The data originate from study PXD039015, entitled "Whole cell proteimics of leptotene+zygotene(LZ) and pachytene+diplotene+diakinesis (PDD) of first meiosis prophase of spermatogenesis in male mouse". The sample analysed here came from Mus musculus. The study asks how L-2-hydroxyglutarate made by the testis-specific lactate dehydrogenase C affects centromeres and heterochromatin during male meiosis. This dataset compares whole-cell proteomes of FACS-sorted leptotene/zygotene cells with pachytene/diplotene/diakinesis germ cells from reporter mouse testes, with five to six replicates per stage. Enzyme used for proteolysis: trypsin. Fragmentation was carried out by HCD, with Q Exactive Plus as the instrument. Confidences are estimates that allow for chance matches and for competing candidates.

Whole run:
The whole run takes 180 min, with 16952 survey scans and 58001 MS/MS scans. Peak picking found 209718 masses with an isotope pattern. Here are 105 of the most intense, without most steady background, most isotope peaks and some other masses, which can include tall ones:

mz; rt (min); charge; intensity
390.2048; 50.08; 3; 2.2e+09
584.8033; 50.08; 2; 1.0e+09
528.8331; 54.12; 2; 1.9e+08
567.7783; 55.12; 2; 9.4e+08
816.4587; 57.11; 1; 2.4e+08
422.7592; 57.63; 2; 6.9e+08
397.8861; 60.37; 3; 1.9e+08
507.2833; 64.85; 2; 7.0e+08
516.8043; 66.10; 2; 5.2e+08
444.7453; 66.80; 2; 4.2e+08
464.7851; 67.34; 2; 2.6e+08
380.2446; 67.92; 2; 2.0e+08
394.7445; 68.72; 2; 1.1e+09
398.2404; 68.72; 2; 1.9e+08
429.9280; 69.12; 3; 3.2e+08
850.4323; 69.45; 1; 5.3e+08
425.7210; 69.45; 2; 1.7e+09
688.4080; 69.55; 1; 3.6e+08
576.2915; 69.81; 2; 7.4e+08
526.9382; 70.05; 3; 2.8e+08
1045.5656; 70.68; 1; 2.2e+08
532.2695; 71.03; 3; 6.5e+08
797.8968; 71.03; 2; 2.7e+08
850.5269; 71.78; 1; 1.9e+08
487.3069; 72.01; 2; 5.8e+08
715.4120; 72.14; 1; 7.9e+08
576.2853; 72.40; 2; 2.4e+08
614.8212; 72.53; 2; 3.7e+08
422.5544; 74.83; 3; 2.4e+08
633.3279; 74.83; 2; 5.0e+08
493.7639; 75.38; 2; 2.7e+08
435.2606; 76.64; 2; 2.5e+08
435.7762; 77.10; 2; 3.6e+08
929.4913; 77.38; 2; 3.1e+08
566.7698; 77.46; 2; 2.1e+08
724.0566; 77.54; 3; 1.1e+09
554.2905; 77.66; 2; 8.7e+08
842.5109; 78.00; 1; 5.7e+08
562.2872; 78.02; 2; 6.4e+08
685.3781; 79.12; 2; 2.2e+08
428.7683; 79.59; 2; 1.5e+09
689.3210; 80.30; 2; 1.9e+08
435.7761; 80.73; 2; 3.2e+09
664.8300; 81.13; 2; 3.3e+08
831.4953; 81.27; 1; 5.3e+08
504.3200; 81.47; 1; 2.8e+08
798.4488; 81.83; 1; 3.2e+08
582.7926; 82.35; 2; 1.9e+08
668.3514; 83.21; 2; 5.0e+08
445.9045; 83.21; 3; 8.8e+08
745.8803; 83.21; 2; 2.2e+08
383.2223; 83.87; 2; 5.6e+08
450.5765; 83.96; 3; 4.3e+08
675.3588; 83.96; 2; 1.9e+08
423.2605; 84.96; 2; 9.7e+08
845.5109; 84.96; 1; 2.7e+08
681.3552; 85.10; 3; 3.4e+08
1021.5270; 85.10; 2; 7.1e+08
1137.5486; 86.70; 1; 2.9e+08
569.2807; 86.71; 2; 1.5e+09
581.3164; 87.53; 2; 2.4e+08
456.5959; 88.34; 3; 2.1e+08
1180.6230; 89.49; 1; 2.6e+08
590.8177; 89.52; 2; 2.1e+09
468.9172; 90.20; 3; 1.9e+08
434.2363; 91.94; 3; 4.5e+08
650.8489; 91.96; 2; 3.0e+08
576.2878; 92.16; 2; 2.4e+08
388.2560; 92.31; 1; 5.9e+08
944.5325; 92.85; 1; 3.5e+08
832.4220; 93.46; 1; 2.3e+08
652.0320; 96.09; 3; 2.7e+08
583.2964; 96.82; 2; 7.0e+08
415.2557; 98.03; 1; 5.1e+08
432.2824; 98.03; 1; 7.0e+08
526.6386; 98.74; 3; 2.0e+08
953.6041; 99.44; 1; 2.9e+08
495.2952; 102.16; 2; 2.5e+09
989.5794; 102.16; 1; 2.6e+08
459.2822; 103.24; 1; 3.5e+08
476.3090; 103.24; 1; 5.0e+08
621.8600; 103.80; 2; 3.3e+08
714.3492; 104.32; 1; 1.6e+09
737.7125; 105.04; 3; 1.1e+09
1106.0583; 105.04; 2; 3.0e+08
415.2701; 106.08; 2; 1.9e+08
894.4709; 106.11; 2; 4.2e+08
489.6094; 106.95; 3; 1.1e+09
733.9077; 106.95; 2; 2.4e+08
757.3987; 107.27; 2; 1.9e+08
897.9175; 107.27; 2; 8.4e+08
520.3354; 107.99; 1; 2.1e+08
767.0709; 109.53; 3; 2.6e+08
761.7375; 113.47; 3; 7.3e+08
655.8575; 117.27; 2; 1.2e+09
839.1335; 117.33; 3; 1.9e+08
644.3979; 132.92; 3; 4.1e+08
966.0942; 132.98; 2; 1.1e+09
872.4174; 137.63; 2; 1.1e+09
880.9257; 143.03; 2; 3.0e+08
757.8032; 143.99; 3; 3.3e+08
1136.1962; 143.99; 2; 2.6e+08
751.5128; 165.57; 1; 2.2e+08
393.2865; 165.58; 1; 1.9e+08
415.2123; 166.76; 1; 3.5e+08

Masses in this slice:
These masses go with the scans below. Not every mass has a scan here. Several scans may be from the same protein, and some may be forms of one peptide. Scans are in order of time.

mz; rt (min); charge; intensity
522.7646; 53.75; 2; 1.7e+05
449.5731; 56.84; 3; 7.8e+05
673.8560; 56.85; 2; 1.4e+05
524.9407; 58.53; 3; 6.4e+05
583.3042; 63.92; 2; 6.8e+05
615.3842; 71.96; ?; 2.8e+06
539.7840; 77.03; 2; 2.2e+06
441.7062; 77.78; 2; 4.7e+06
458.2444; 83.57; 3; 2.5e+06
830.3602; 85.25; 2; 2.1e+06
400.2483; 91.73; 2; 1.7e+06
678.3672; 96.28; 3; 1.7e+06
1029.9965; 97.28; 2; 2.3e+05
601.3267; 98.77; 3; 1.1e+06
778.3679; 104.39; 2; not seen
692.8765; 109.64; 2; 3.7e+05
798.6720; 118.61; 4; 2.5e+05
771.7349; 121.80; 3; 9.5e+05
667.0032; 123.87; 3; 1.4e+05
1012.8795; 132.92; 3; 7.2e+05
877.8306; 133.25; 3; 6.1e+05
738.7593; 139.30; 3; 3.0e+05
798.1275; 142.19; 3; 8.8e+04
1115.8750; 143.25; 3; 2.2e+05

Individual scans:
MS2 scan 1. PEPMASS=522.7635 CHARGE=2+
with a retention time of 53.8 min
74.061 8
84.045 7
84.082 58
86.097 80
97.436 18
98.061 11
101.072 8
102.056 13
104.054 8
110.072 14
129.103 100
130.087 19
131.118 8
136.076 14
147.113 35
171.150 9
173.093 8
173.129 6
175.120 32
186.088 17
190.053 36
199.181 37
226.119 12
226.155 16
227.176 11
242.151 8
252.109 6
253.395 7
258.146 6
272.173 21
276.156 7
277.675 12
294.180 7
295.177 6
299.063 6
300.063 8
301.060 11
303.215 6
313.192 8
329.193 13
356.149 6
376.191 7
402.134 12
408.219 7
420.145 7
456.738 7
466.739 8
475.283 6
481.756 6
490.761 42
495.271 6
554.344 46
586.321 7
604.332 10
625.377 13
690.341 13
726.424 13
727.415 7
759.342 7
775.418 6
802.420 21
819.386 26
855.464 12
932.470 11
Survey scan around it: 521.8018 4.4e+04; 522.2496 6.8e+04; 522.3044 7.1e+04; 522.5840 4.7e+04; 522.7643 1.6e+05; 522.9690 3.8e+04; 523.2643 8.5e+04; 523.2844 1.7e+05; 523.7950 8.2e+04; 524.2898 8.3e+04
Proposed peptide: (+42.01)-M(+15.99)ETAPKPGR (99%)
Explained peaks:
74.06  T immonium
84.05  E-H2O immonium
84.08  K-NH3 immonium
102.06  E immonium
104.05  M immonium
175.12  y1
190.05  b1
277.68  y5++
313.19  y6++
329.19  y3
356.15  b3-CH4SO
402.13  b3-H2O
420.15  b3
490.76  p-CH4SO++
554.34  y5
625.38  y6
726.42  y7
855.46  y8

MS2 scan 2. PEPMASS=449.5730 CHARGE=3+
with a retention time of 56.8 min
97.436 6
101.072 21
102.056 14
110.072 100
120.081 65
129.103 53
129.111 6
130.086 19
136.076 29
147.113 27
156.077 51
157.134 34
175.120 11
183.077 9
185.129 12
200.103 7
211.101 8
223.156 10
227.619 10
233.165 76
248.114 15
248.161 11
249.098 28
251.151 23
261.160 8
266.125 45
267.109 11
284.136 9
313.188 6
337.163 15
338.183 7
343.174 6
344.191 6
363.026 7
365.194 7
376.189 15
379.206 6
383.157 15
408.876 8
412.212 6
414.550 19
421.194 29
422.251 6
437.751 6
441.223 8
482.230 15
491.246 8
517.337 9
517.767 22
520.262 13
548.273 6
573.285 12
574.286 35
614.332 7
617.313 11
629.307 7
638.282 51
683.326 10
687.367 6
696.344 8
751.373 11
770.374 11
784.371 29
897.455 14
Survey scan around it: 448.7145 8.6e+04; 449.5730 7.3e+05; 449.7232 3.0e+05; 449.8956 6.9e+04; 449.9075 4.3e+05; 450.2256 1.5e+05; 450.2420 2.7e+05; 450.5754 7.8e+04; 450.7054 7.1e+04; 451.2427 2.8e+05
Proposed peptide: ALQEMLANTVEK (85%)
Explained peaks:
101.07  Q immonium
102.06  E immonium
129.10  y1-H2O
130.09  y1-NH3
147.11  y1
157.13  a2
185.13  b2
313.19  b3
379.21  y7-NH3++
517.77  y9++
573.29  y5-NH3

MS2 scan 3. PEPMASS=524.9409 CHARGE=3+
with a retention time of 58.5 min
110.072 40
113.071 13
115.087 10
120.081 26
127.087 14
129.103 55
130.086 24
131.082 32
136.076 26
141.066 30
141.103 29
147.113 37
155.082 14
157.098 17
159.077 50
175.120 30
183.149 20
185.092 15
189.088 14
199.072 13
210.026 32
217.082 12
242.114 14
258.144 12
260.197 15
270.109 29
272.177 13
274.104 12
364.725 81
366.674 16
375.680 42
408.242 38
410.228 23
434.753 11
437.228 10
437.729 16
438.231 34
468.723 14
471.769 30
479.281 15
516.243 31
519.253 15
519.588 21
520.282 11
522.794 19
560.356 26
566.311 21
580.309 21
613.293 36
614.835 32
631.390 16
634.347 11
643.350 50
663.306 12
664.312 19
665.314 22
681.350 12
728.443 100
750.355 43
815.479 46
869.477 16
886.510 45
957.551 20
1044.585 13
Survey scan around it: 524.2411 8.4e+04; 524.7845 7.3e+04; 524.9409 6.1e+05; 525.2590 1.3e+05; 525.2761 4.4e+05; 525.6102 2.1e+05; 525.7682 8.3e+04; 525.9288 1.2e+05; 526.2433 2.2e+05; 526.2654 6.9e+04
Proposed peptide: ASEGPSSAASPAGTVKR (99%)
Explained peaks:
127.09  internal GP-CO
131.08  a2
141.07  b2-H2O
155.08  internal GP
157.10  internal PS-CO
159.08  b2
175.12  y1
185.09  internal PS
189.09  internal SE-CO
199.07  internal SE-H2O
217.08  internal SE
242.11  internal GPS
258.14  internal GTV
270.11  b3-H2O
274.10  internal SEG
364.73  y7++
408.24  y8++
434.75  y9-H2O++
479.28  y10++
522.79  y11++
560.36  y5
566.31  y12++
614.84  y13++
631.39  y6
634.35  y14-H2O++
643.35  y14++
728.44  y7
815.48  y8
886.51  y9
957.55  y10
1044.59  y11

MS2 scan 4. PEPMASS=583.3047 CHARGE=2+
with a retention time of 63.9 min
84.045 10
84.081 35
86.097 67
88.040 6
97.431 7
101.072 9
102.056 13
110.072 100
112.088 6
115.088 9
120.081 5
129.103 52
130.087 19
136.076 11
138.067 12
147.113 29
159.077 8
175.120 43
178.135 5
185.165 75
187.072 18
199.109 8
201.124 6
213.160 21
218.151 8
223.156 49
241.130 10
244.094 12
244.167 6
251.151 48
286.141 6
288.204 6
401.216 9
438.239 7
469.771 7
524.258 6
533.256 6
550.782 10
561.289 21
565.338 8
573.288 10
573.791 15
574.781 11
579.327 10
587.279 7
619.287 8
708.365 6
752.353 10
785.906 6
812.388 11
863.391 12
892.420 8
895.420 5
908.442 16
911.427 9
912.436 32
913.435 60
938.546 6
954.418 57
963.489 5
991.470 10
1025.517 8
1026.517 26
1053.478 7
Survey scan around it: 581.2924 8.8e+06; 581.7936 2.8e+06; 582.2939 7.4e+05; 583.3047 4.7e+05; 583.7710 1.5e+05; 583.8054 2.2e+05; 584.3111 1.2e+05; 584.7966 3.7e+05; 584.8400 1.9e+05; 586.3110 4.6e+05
Proposed peptide: TRAEEFTGVR (90%)
Explained peaks:
84.05  E-H2O immonium
102.06  E immonium
112.09  R-NH3 immonium
120.08  F immonium
175.12  y1
241.13  b2-NH3
524.26  y9-NH3++
574.78  p-NH3++
579.33  y5
587.28  b5
708.37  y6
892.42  b8
908.44  y8
963.49  a9
991.47  b9

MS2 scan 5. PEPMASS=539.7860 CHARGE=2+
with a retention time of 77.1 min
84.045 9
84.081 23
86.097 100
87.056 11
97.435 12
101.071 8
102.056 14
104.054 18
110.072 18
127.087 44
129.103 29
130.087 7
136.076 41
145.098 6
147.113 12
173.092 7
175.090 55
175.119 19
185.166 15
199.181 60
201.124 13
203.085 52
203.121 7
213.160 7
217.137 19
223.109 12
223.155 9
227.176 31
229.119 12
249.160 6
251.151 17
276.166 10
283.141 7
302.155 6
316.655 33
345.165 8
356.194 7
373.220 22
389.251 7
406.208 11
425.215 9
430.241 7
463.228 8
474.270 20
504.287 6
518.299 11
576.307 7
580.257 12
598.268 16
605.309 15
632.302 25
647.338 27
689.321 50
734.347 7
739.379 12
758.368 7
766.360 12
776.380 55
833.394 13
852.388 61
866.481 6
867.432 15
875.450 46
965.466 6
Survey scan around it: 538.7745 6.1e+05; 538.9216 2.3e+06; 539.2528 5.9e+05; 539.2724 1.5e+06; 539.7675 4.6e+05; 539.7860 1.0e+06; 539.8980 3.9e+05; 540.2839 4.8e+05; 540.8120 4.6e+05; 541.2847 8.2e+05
Proposed peptide: LLYGPESSGR (90%)
Explained peaks:
84.05  E-H2O immonium
86.10  L/I immonium
102.06  E immonium
136.08  Y immonium
175.12  y1
199.18  a2
227.18  b2
316.66  y6++
345.17  y7++
406.21  y4
632.30  y6
689.32  y7
852.39  y8
965.47  y9
Another precursor seems to contribute: HLMESPANEMTPTR/3 at m/z 538.59, with b2 251.15, y2 276.17, y3 373.22, y4 474.27, b5 598.27, y5 605.31, y6 734.35, b7 766.36

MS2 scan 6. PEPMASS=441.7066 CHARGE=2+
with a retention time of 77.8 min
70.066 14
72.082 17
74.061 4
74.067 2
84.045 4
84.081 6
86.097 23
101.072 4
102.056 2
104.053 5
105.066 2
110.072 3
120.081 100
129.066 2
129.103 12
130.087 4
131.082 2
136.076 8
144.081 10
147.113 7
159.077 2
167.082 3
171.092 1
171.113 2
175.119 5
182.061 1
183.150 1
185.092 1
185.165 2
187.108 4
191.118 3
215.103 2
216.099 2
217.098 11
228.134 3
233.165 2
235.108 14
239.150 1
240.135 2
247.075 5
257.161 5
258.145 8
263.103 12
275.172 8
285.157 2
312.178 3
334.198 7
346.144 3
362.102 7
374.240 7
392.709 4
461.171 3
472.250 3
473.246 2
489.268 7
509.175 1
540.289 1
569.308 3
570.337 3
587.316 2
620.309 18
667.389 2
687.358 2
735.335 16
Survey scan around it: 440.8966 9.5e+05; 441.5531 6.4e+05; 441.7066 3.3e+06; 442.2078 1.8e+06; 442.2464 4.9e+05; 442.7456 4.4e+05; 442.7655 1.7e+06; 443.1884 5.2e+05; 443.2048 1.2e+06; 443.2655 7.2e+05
Proposed peptide: FDMDVQK (99%)
Explained peaks:
72.08  V immonium
84.05  Q-NH3 immonium
84.08  K-NH3 immonium
101.07  Q immonium
104.05  M immonium
120.08  F immonium
129.10  y1-H2O
130.09  y1-NH3
147.11  y1
187.11  internal DV-CO
215.10  internal DV
228.13  internal VQ
235.11  a2
247.08  internal DM
257.16  y2-H2O
258.15  y2-NH3
263.10  b2
275.17  y2
346.14  internal MDV
362.10  internal DMD
374.24  y3
461.17  internal DMDV
489.27  y4
509.18  b4
620.31  y5
735.34  y6

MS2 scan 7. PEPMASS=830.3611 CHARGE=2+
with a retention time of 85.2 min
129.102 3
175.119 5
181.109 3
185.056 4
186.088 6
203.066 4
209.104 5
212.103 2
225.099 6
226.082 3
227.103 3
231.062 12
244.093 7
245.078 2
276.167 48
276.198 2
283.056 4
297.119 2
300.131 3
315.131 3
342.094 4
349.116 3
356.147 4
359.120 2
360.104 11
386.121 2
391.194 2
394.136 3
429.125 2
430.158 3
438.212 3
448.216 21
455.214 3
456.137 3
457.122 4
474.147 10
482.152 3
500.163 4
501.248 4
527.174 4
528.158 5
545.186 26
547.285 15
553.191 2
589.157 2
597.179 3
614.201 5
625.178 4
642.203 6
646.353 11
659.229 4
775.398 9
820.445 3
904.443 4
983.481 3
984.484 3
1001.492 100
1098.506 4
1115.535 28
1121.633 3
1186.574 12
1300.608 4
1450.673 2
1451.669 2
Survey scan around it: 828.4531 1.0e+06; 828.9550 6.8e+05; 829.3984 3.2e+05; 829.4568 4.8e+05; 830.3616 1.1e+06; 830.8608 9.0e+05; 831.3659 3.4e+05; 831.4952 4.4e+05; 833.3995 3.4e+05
Proposed peptide: DDENANPEEVVGDTR (99%)
Explained peaks:
175.12  y1
186.09  internal NA
203.07  a2
212.10  internal NP
226.08  internal EN-H2O
227.10  internal PE
231.06  b2
244.09  internal EN
245.08  internal DE
276.17  y2
297.12  internal ENA-H2O
300.13  internal NAN
315.13  internal ENA
342.09  b3-H2O
356.15  internal PEE
359.12  internal DEN
360.10  b3
391.19  y3
430.16  internal DENA
448.22  y4
455.21  internal PEEV
456.14  b4-H2O
457.12  b4-NH3
474.15  b4
501.25  y9++
527.17  b5-H2O
528.16  b5-NH3
545.19  b5
547.29  y5
642.20  b6-NH3
646.35  y6
659.23  b6
775.40  y7
904.44  y8
983.48  y9-H2O
984.48  y9-H2O 13C
1001.49  y9
1098.51  y10-NH3
1115.54  y10
1186.57  y11
1300.61  y12

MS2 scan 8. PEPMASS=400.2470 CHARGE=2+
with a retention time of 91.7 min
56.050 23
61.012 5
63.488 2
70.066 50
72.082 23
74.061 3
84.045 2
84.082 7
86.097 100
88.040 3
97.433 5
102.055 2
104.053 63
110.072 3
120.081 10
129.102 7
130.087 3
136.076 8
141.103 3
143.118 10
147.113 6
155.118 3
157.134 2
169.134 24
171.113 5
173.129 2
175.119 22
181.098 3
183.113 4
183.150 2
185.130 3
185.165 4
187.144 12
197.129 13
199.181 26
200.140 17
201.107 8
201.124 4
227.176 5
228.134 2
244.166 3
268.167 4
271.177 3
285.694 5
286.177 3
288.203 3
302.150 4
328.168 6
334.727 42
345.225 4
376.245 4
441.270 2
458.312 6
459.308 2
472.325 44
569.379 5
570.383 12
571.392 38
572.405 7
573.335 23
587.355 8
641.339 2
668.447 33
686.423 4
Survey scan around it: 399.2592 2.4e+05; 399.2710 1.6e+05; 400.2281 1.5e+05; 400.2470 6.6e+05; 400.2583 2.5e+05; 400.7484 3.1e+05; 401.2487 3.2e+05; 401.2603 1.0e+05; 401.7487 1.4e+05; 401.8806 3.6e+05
Proposed peptide: MPVALLR (98%)
Explained peaks:
70.07  P immonium
72.08  V immonium
86.10  L/I immonium
104.05  M immonium
143.12  internal VA-CO
157.13  internal AL-CO
169.13  internal PV-CO
171.11  internal VA
175.12  y1
185.13  internal AL
197.13  internal PV
199.18  internal LL-CO
201.11  a2
227.18  internal LL
268.17  internal PVA
271.18  y2-NH3
288.20  y2
328.17  b3
334.73  y6++
472.33  y4
571.39  y5
668.45  y6

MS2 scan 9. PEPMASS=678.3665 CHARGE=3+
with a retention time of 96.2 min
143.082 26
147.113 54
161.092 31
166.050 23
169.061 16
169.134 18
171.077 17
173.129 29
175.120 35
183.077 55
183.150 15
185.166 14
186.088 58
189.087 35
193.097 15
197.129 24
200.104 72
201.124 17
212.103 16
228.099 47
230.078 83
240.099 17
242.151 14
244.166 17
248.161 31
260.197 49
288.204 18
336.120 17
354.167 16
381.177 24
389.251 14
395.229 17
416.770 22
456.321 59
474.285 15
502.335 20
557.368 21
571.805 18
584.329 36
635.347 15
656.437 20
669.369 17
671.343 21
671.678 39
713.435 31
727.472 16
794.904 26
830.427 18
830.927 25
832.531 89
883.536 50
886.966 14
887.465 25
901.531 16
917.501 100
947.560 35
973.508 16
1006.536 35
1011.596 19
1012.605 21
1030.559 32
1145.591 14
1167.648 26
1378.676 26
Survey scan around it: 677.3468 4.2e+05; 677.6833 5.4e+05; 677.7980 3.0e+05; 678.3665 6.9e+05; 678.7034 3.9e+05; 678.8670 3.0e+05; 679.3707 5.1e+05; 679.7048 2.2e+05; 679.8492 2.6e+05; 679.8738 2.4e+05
Proposed peptide: AQGSFMRPTGVSSAVTPVLK (90%)
Explained peaks:
147.11  y1
183.08  b2-NH3
200.10  b2
240.10  b3-NH3
260.20  y2
381.18  b7-NH3++
456.32  y4
557.37  y5
656.44  y6
727.47  y7
901.53  y9
917.50  y18++

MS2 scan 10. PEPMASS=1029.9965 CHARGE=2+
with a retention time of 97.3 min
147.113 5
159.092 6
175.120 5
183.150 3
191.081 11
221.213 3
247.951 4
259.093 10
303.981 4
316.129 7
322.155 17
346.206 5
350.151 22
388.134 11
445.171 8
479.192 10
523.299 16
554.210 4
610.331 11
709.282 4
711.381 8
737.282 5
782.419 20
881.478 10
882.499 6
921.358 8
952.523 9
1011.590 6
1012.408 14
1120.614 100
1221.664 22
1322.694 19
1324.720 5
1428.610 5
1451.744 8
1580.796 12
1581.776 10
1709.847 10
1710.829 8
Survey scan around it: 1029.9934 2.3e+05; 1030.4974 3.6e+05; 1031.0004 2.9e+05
Proposed peptide: YWEEETTPAAVATSPGPPR (99%)
Explained peaks:
159.09  W immonium
175.12  y1
259.09  internal EE
316.13  internal WE
322.16  a2
350.15  b2
388.13  internal EEE
445.17  internal WEE
479.19  b3
523.30  y5
610.33  y6
709.28  a5
711.38  y7
737.28  b5
782.42  y8
881.48  y9
921.36  b7-H2O
952.52  y10
1120.61  y12
1221.66  y13
1322.69  y14
1451.74  y15
1580.80  y16
1709.85  y17

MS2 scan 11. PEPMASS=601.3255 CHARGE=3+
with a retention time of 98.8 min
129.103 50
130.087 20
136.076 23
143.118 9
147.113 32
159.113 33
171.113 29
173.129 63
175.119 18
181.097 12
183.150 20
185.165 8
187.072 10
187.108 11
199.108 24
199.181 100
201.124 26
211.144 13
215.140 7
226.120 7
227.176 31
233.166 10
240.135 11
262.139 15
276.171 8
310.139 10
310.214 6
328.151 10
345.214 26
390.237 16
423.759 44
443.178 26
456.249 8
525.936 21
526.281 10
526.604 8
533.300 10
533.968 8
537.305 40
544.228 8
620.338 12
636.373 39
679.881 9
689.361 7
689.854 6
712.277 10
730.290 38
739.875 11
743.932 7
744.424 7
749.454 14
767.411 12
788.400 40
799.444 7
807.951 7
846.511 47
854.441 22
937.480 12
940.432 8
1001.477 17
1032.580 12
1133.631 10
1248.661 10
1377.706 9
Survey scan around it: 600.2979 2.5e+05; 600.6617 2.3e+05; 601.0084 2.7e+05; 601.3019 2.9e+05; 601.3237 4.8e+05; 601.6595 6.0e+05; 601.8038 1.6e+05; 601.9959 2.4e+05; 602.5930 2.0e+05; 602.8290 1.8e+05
Proposed peptide: LLPTEDTGEPLVFKDK (99%)
Explained peaks:
129.10  y1-H2O
130.09  y1-NH3
147.11  y1
171.11  internal PT-CO
181.10  internal PT-H2O
183.15  internal LP-CO
187.07  internal GE
187.11  y3-NH3++
199.11  internal PT
199.18  a2
211.14  internal LP
227.18  b2
262.14  y2
276.17  internal FK
310.14  internal PTE-H2O
310.21  internal PLV
328.15  internal PTE
390.24  y3
423.76  y7++
443.18  internal PTED
525.94  y14+++
537.31  y4
544.23  internal PTEDT
636.37  y5
739.88  y13++
749.45  y6
788.40  y14++
846.51  y7
1032.58  y9
1133.63  y10
1248.66  y11
1377.71  y12

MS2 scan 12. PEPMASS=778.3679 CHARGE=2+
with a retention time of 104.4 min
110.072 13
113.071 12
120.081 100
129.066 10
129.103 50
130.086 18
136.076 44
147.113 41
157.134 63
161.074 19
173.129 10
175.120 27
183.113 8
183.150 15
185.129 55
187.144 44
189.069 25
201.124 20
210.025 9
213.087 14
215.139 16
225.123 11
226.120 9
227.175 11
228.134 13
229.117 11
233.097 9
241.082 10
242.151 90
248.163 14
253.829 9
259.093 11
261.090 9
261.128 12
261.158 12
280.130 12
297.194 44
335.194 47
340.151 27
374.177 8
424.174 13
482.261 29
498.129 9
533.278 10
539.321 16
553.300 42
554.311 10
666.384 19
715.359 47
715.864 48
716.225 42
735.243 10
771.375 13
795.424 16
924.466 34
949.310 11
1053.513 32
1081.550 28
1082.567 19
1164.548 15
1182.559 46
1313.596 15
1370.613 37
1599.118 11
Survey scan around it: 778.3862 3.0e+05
Proposed peptide: LAGMEEEELAFSTK picked at isotope +1 (90%)
Explained peaks:
120.08  F immonium
129.07  internal AG
129.10  y1-H2O
130.09  y1-NH3
147.11  y1
157.13  a2
161.07  internal GM-CO
185.13  b2
189.07  internal GM
233.10  internal ME-CO
241.08  internal EE-H2O
242.15  b3
248.16  y2
259.09  internal EE
261.09  internal ME
335.19  y3
482.26  y4
553.30  y5
666.38  y6
795.42  y7
924.47  y8
1053.51  y9
1164.55  y10-H2O
1182.56  y10
1313.60  y11
1370.61  y12

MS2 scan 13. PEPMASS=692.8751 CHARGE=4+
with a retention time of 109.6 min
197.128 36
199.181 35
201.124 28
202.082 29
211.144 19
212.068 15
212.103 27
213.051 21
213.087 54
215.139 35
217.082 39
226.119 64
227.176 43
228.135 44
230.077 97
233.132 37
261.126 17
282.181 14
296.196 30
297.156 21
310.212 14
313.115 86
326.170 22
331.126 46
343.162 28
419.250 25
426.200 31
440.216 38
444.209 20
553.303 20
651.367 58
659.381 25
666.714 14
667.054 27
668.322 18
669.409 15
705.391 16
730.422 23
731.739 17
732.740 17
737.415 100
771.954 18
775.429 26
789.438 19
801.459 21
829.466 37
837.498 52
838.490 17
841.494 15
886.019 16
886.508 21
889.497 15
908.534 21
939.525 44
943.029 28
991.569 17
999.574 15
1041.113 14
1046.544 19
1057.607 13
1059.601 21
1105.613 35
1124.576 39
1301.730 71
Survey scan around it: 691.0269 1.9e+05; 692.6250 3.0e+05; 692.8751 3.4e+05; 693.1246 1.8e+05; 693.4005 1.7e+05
Proposed peptide: NDTLNPDINIDLKPTAVLRPYQEK picked at isotope +1 (90%)
Explained peaks:
202.08  a2
212.07  b2-H2O
213.05  b2-NH3
230.08  b2
313.12  b3-H2O
326.17  internal PDI
331.13  b3
343.16  internal DIN
426.20  b4-H2O
440.22  internal LNPD
444.21  b4
553.30  internal PDINI
651.37  y11++
666.71  y17+++
667.05  y17+++ 13C
668.32  internal PDINID
737.42  y19+++
771.95  y13++
775.43  y20+++
829.47  y14++
886.02  y15++
943.03  y16++
999.57  y17++
1105.61  y19++
1301.73  y11

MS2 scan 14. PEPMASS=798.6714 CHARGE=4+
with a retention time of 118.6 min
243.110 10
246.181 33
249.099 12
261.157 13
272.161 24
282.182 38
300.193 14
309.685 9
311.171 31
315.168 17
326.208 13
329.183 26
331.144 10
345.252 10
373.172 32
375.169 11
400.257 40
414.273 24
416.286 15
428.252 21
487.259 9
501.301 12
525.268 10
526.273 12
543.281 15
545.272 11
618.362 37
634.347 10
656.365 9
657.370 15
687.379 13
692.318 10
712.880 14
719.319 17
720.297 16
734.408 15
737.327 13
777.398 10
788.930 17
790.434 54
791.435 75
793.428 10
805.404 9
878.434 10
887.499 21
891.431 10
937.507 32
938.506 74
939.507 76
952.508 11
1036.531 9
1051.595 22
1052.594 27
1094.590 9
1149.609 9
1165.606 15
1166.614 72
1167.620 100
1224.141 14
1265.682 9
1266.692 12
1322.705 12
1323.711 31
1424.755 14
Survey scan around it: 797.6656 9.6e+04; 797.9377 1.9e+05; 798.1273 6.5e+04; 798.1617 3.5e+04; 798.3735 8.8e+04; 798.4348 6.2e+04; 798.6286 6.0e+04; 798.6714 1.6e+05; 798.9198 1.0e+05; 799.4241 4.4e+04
Proposed peptide: LSVMAQNPYNAVIHLGHSNGTVSLWSPAVK picked at isotope +1 (45%) or LSVMAQNPYNAVIHLGHSN(+0.98)GTVSLWSPAVK (10%)
Either deamidation, or the instrument picked a heavier isotope.
Explained peaks under the best match:
246.18  y2
282.18  b3-H2O
300.19  b3
414.27  y4
501.30  y5
687.38  y6
887.50  y8
1166.61  y22-H2O++
1224.14  y23++

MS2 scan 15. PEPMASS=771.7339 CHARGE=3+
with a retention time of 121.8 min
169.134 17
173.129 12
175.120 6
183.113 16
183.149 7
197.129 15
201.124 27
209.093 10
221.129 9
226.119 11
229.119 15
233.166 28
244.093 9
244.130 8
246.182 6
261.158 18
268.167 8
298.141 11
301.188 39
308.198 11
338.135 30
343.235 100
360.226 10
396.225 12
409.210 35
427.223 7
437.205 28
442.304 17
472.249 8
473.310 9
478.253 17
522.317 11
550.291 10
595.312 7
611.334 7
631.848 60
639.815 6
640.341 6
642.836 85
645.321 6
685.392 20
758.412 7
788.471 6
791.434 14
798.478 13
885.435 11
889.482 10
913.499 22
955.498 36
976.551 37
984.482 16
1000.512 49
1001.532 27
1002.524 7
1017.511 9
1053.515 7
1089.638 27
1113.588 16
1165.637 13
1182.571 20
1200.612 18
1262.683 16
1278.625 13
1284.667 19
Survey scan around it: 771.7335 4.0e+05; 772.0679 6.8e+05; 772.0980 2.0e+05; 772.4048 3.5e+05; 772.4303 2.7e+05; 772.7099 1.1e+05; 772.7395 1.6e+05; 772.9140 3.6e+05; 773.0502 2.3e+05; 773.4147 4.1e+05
Proposed peptide: DKLDGNELDLSLSDLNEVPVK (99%)
Explained peaks:
226.12  b2-H2O
244.13  b2
246.18  y2
343.24  y3
442.30  y4
472.25  b4
685.39  y6
798.48  y7
885.44  b8
913.50  y8
1182.57  b11-H2O

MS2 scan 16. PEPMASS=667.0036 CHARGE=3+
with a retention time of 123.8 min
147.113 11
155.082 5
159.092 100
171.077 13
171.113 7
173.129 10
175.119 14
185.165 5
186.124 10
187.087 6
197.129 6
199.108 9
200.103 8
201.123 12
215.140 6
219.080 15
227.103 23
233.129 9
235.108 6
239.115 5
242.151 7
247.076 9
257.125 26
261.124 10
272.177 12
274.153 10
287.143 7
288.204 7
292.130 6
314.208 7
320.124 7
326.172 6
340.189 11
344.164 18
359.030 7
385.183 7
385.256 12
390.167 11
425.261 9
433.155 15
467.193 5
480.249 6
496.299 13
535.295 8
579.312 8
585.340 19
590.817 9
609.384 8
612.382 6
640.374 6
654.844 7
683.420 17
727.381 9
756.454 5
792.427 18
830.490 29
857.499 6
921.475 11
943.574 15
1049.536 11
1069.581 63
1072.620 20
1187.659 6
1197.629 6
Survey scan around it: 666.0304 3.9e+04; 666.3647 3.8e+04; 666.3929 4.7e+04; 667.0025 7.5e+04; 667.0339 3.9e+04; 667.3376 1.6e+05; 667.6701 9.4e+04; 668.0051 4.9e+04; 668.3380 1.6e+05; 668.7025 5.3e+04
Proposed peptide: DMWLGAQQPDTFLAHIR (99%)
Explained peaks:
159.09  W immonium
175.12  y1
219.08  a2
242.15  internal LGA
247.08  b2
257.13  internal GAQ
288.20  y2
385.18  internal GAQQ
425.26  y3
433.16  b3
496.30  y4
535.30  y9++
590.82  y10-NH3++
609.38  y5
654.84  y11-NH3++
727.38  y13++
756.45  y6
857.50  y7
1069.58  y9
1197.63  y10

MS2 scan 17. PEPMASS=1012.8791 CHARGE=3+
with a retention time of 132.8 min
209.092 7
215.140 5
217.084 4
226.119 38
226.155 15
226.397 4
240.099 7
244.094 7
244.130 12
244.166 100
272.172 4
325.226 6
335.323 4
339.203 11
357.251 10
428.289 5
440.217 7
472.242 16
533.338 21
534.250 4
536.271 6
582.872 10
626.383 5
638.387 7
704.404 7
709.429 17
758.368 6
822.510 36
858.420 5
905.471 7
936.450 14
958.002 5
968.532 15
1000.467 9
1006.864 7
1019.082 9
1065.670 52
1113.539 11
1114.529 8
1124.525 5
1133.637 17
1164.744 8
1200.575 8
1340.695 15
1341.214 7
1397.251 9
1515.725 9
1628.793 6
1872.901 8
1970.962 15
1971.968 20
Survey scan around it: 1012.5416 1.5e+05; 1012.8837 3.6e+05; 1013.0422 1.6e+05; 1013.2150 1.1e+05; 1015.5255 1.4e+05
Proposed peptide: DKLDGNELDLSLSDLN(+0.98)EVPVKELAALPK (50%) or DKLDGNELDLSLSDLNEVPVKELAALPK picked at isotope +1 (35%)
Either deamidation, or the instrument picked a heavier isotope.
Explained peaks under the best match:
226.12  b2-H2O
226.16  y2-H2O
244.09  internal NE
244.13  b2
244.17  y2
325.23  internal PVK
339.20  b3-H2O
357.25  y3
428.29  y4
472.24  b4
533.34  y10++
582.87  y11++
638.39  y12-H2O++
758.37  b14++
1000.47  b9
1006.86  p-H2O+++
1019.08  y19++
1065.67  y10
1113.54  b10
1164.74  y11
1200.58  b11
1340.70  b25++
1397.25  b26++
1515.73  b14
1628.79  b15
1872.90  b17
1971.97  b18

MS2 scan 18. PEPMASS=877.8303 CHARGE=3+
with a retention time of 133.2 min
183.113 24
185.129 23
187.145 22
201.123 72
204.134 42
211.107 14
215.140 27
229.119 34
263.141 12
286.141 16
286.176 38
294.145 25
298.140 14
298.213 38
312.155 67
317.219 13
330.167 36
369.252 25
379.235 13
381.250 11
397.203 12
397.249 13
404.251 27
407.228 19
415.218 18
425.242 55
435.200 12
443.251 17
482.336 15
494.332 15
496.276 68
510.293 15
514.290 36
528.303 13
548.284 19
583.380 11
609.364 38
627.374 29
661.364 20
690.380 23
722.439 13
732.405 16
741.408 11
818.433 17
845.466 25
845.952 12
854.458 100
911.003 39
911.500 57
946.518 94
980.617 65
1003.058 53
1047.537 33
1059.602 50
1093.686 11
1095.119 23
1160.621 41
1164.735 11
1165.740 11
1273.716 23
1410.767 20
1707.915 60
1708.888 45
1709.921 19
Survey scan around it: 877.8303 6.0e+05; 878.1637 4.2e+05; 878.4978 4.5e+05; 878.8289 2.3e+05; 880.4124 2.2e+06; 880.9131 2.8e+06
Proposed peptide: EVTLALLALPEAHLLTQQGTQSLGK (99%)
Explained peaks:
185.13  internal LA
187.15  internal TL-CO
201.12  a2
204.13  y2
211.11  b2-H2O
215.14  internal TL
229.12  b2
286.18  internal TLA
298.14  internal PEA
298.21  internal LAL
312.16  b3-H2O
317.22  y3
330.17  b3
369.25  internal ALLA
404.25  y4
425.24  b4-H2O
435.20  internal PEAH
443.25  b4
496.28  b5-H2O
514.29  b5
548.28  internal PEAHL
609.36  b6-H2O
627.37  b6
661.36  internal PEAHLL
690.38  y7
722.44  b7-H2O
732.41  y14-H2O++
741.41  y14++
818.43  y8
845.95  y16-NH3++
854.46  y16++
911.00  y17++
911.50  y17++ 13C
946.52  y18++
1003.06  y19++
1047.54  y10
1059.60  y20++
1095.12  y21++
1160.62  y11
1273.72  y12
1410.77  y13
1707.92  y16

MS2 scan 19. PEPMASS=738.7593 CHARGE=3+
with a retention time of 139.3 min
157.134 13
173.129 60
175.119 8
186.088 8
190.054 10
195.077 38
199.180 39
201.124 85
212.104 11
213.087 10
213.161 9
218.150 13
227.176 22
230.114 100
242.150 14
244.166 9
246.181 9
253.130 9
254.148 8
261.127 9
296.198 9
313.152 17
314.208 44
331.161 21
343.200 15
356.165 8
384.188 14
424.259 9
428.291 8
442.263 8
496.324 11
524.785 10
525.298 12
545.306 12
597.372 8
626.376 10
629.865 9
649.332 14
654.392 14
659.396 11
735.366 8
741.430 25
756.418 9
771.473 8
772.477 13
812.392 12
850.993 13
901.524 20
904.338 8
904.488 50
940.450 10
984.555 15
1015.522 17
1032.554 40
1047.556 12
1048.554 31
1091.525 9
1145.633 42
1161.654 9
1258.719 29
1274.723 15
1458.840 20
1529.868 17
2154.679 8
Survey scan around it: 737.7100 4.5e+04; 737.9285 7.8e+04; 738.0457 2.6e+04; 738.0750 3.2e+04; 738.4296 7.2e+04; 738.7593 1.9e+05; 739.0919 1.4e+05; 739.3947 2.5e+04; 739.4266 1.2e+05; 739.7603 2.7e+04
Proposed peptide: TQTALGIASLLLQYSGTHLVK (99%)
Explained peaks:
199.18  internal LL-CO
212.10  b2-H2O
213.09  b2-NH3
213.16  internal LV
227.18  internal LL
230.11  b2
242.15  internal LQ
246.18  y2
313.15  b3-H2O
331.16  b3
343.20  internal TALG
384.19  b4-H2O
496.32  y4
597.37  y5
629.87  y11++
654.39  y6
741.43  y7
756.42  b8
904.49  y8
984.56  y19-NH3++
1015.52  y9-NH3
1032.55  y9
1145.63  y10
1258.72  y11
1458.84  y13
1529.87  y14
Another precursor seems to contribute: TVLIM(+15.99)ELINNVAK/2 at m/z 737.42, with b2 201.12, y2 218.15, b3 314.21, y5 545.31, y7 771.47, y9 1047.56

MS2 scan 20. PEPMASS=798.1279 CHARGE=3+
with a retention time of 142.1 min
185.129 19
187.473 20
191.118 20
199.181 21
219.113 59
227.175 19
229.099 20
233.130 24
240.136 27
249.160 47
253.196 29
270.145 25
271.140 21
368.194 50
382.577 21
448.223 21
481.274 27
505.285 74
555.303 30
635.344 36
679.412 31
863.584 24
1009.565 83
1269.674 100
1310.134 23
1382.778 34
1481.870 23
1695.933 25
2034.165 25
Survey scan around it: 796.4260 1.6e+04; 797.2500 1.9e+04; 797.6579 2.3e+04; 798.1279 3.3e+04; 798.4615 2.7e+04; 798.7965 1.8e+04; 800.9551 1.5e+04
Proposed peptide: FAIPAAQLVVLPYPMLLHAATR (60%)
Explained peaks:
185.13  internal AI
191.12  a2
199.18  internal LL-CO
219.11  b2
227.18  internal LL
229.10  internal PM
240.14  internal PAA
271.14  internal AAQ
368.19  internal PAAQ
505.29  y9++
555.30  y5
635.34  y11++
1009.57  y9
1269.67  y11
1382.78  y12

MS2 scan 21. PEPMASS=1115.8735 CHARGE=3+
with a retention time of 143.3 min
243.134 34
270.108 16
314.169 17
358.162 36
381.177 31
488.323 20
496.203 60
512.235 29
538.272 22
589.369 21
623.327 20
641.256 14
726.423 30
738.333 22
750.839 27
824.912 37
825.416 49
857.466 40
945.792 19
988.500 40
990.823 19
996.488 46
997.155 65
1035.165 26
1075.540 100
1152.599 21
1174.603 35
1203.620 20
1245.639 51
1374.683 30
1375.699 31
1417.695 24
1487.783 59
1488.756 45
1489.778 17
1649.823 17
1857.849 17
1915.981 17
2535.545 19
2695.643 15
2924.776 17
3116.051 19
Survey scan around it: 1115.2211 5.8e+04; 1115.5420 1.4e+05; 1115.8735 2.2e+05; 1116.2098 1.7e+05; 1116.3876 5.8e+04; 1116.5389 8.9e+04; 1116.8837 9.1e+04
Proposed peptide: LEDPGPEDSTSSQSLTNVLEAVSMMHTSLLR picked at isotope +1 (55%) or LEDPGPEDSTSSQSLTN(+0.98)VLEAVSMMHTSLLR (20%) or LEDPGPEDSTSSQ(+0.98)SLTNVLEAVSMMHTSLLR (5%)
Explained peaks under the best match:
243.13  b2
270.11  internal DPG
314.17  internal LEA
358.16  b3
381.18  internal PGPE
488.32  y4
496.20  internal PGPED
512.24  b5
538.27  y9++
589.37  y5
623.33  y11++
726.42  y6
738.33  b7
857.47  y7
988.50  y8
996.49  y28+++
1075.54  y9
1152.60  y21++
1174.60  y10
1245.64  y11
1374.68  y12
1487.78  y13
1857.85  b18

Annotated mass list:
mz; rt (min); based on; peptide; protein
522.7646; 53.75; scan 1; (+42.01)-M(+15.99)ETAPKPGR; Wdr46
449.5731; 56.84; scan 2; ALQEMLANTVEK; Ryr2
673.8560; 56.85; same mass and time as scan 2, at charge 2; ALQEMLANTVEK; Ryr2
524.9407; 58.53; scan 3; ASEGPSSAASPAGTVKR; Urb1
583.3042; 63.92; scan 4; TRAEEFTGVR; Urb1
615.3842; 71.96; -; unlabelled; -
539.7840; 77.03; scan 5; LLYGPESSGR; Urb1
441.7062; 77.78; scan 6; FDMDVQK; Xlr
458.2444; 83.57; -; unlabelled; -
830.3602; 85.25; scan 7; DDENANPEEVVGDTR; Xlr
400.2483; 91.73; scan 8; MPVALLR; Anapc2
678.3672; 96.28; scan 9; AQGSFMRPTGVSSAVTPVLK; Urb1
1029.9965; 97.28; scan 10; YWEEETTPAAVATSPGPPR; Wdr46
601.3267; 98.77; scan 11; LLPTEDTGEPLVFKDK; Urb1
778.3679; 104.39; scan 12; LAGMEEEELAFSTK picked at isotope +1; Ercc3
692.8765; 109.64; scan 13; NDTLNPDINIDLKPTAVLRPYQEK picked at isotope +1; Ercc3
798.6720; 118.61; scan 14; LSVMAQNPYNAVIHLGHSNGTVSLWSPAVK picked at isotope +1 (only a guess); Wdr46, if the peptide is right
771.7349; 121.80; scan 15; DKLDGNELDLSLSDLNEVPVK; Lrrc59
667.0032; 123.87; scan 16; DMWLGAQQPDTFLAHIR; Urb1
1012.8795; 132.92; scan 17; DKLDGNELDLSLSDLN(+0.98)EVPVKELAALPK (uncertain); Lrrc59
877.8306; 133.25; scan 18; EVTLALLALPEAHLLTQQGTQSLGK; Urb1
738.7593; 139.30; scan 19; TQTALGIASLLLQYSGTHLVK; Urb1
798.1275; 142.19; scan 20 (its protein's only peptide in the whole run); FAIPAAQLVVLPYPMLLHAATR (uncertain); Ddx11, if the peptide is right (rests on one peptide)
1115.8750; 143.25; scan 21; LEDPGPEDSTSSQSLTNVLEAVSMMHTSLLR picked at isotope +1 (uncertain); Nrde2, if the peptide is right

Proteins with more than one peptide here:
- Scans 1 and 10: 2 peptides of WD repeat-containing protein 46 (Wdr46, Q9Z0H1). These scans cover residues 1-9 and 28-46 of its 622 residues. Scan 14 may belong here too.
- Scans 3, 4, 5, 9, 11, 16, 18 and 19: 8 peptides of Nucleolar pre-ribosomal-associated protein 1 (Urb1, Q571H0). These scans cover residues 8-34, 1120-1144, 1225-1245, 1278-1297, 1454-1463, 1612-1627 and 2223-2239 of its 2274 residues.
- Scans 6 and 7: 2 peptides of X-linked lymphocyte-regulated protein PM1 (Xlr, P05531). These scans cover residues 31-45 and 114-120 of its 208 residues.
- Scans 12 and 13: 2 peptides of General transcription and DNA repair factor IIH helicase/translocase subunit XPB (Ercc3, P49135). These scans cover residues 300-323 and 694-707 of its 783 residues.
- Scans 15 and 17: 2 peptides of Leucine-rich repeat-containing protein 59 (Lrrc59, Q922Q8). These scans cover residues 13-40 of its 307 residues.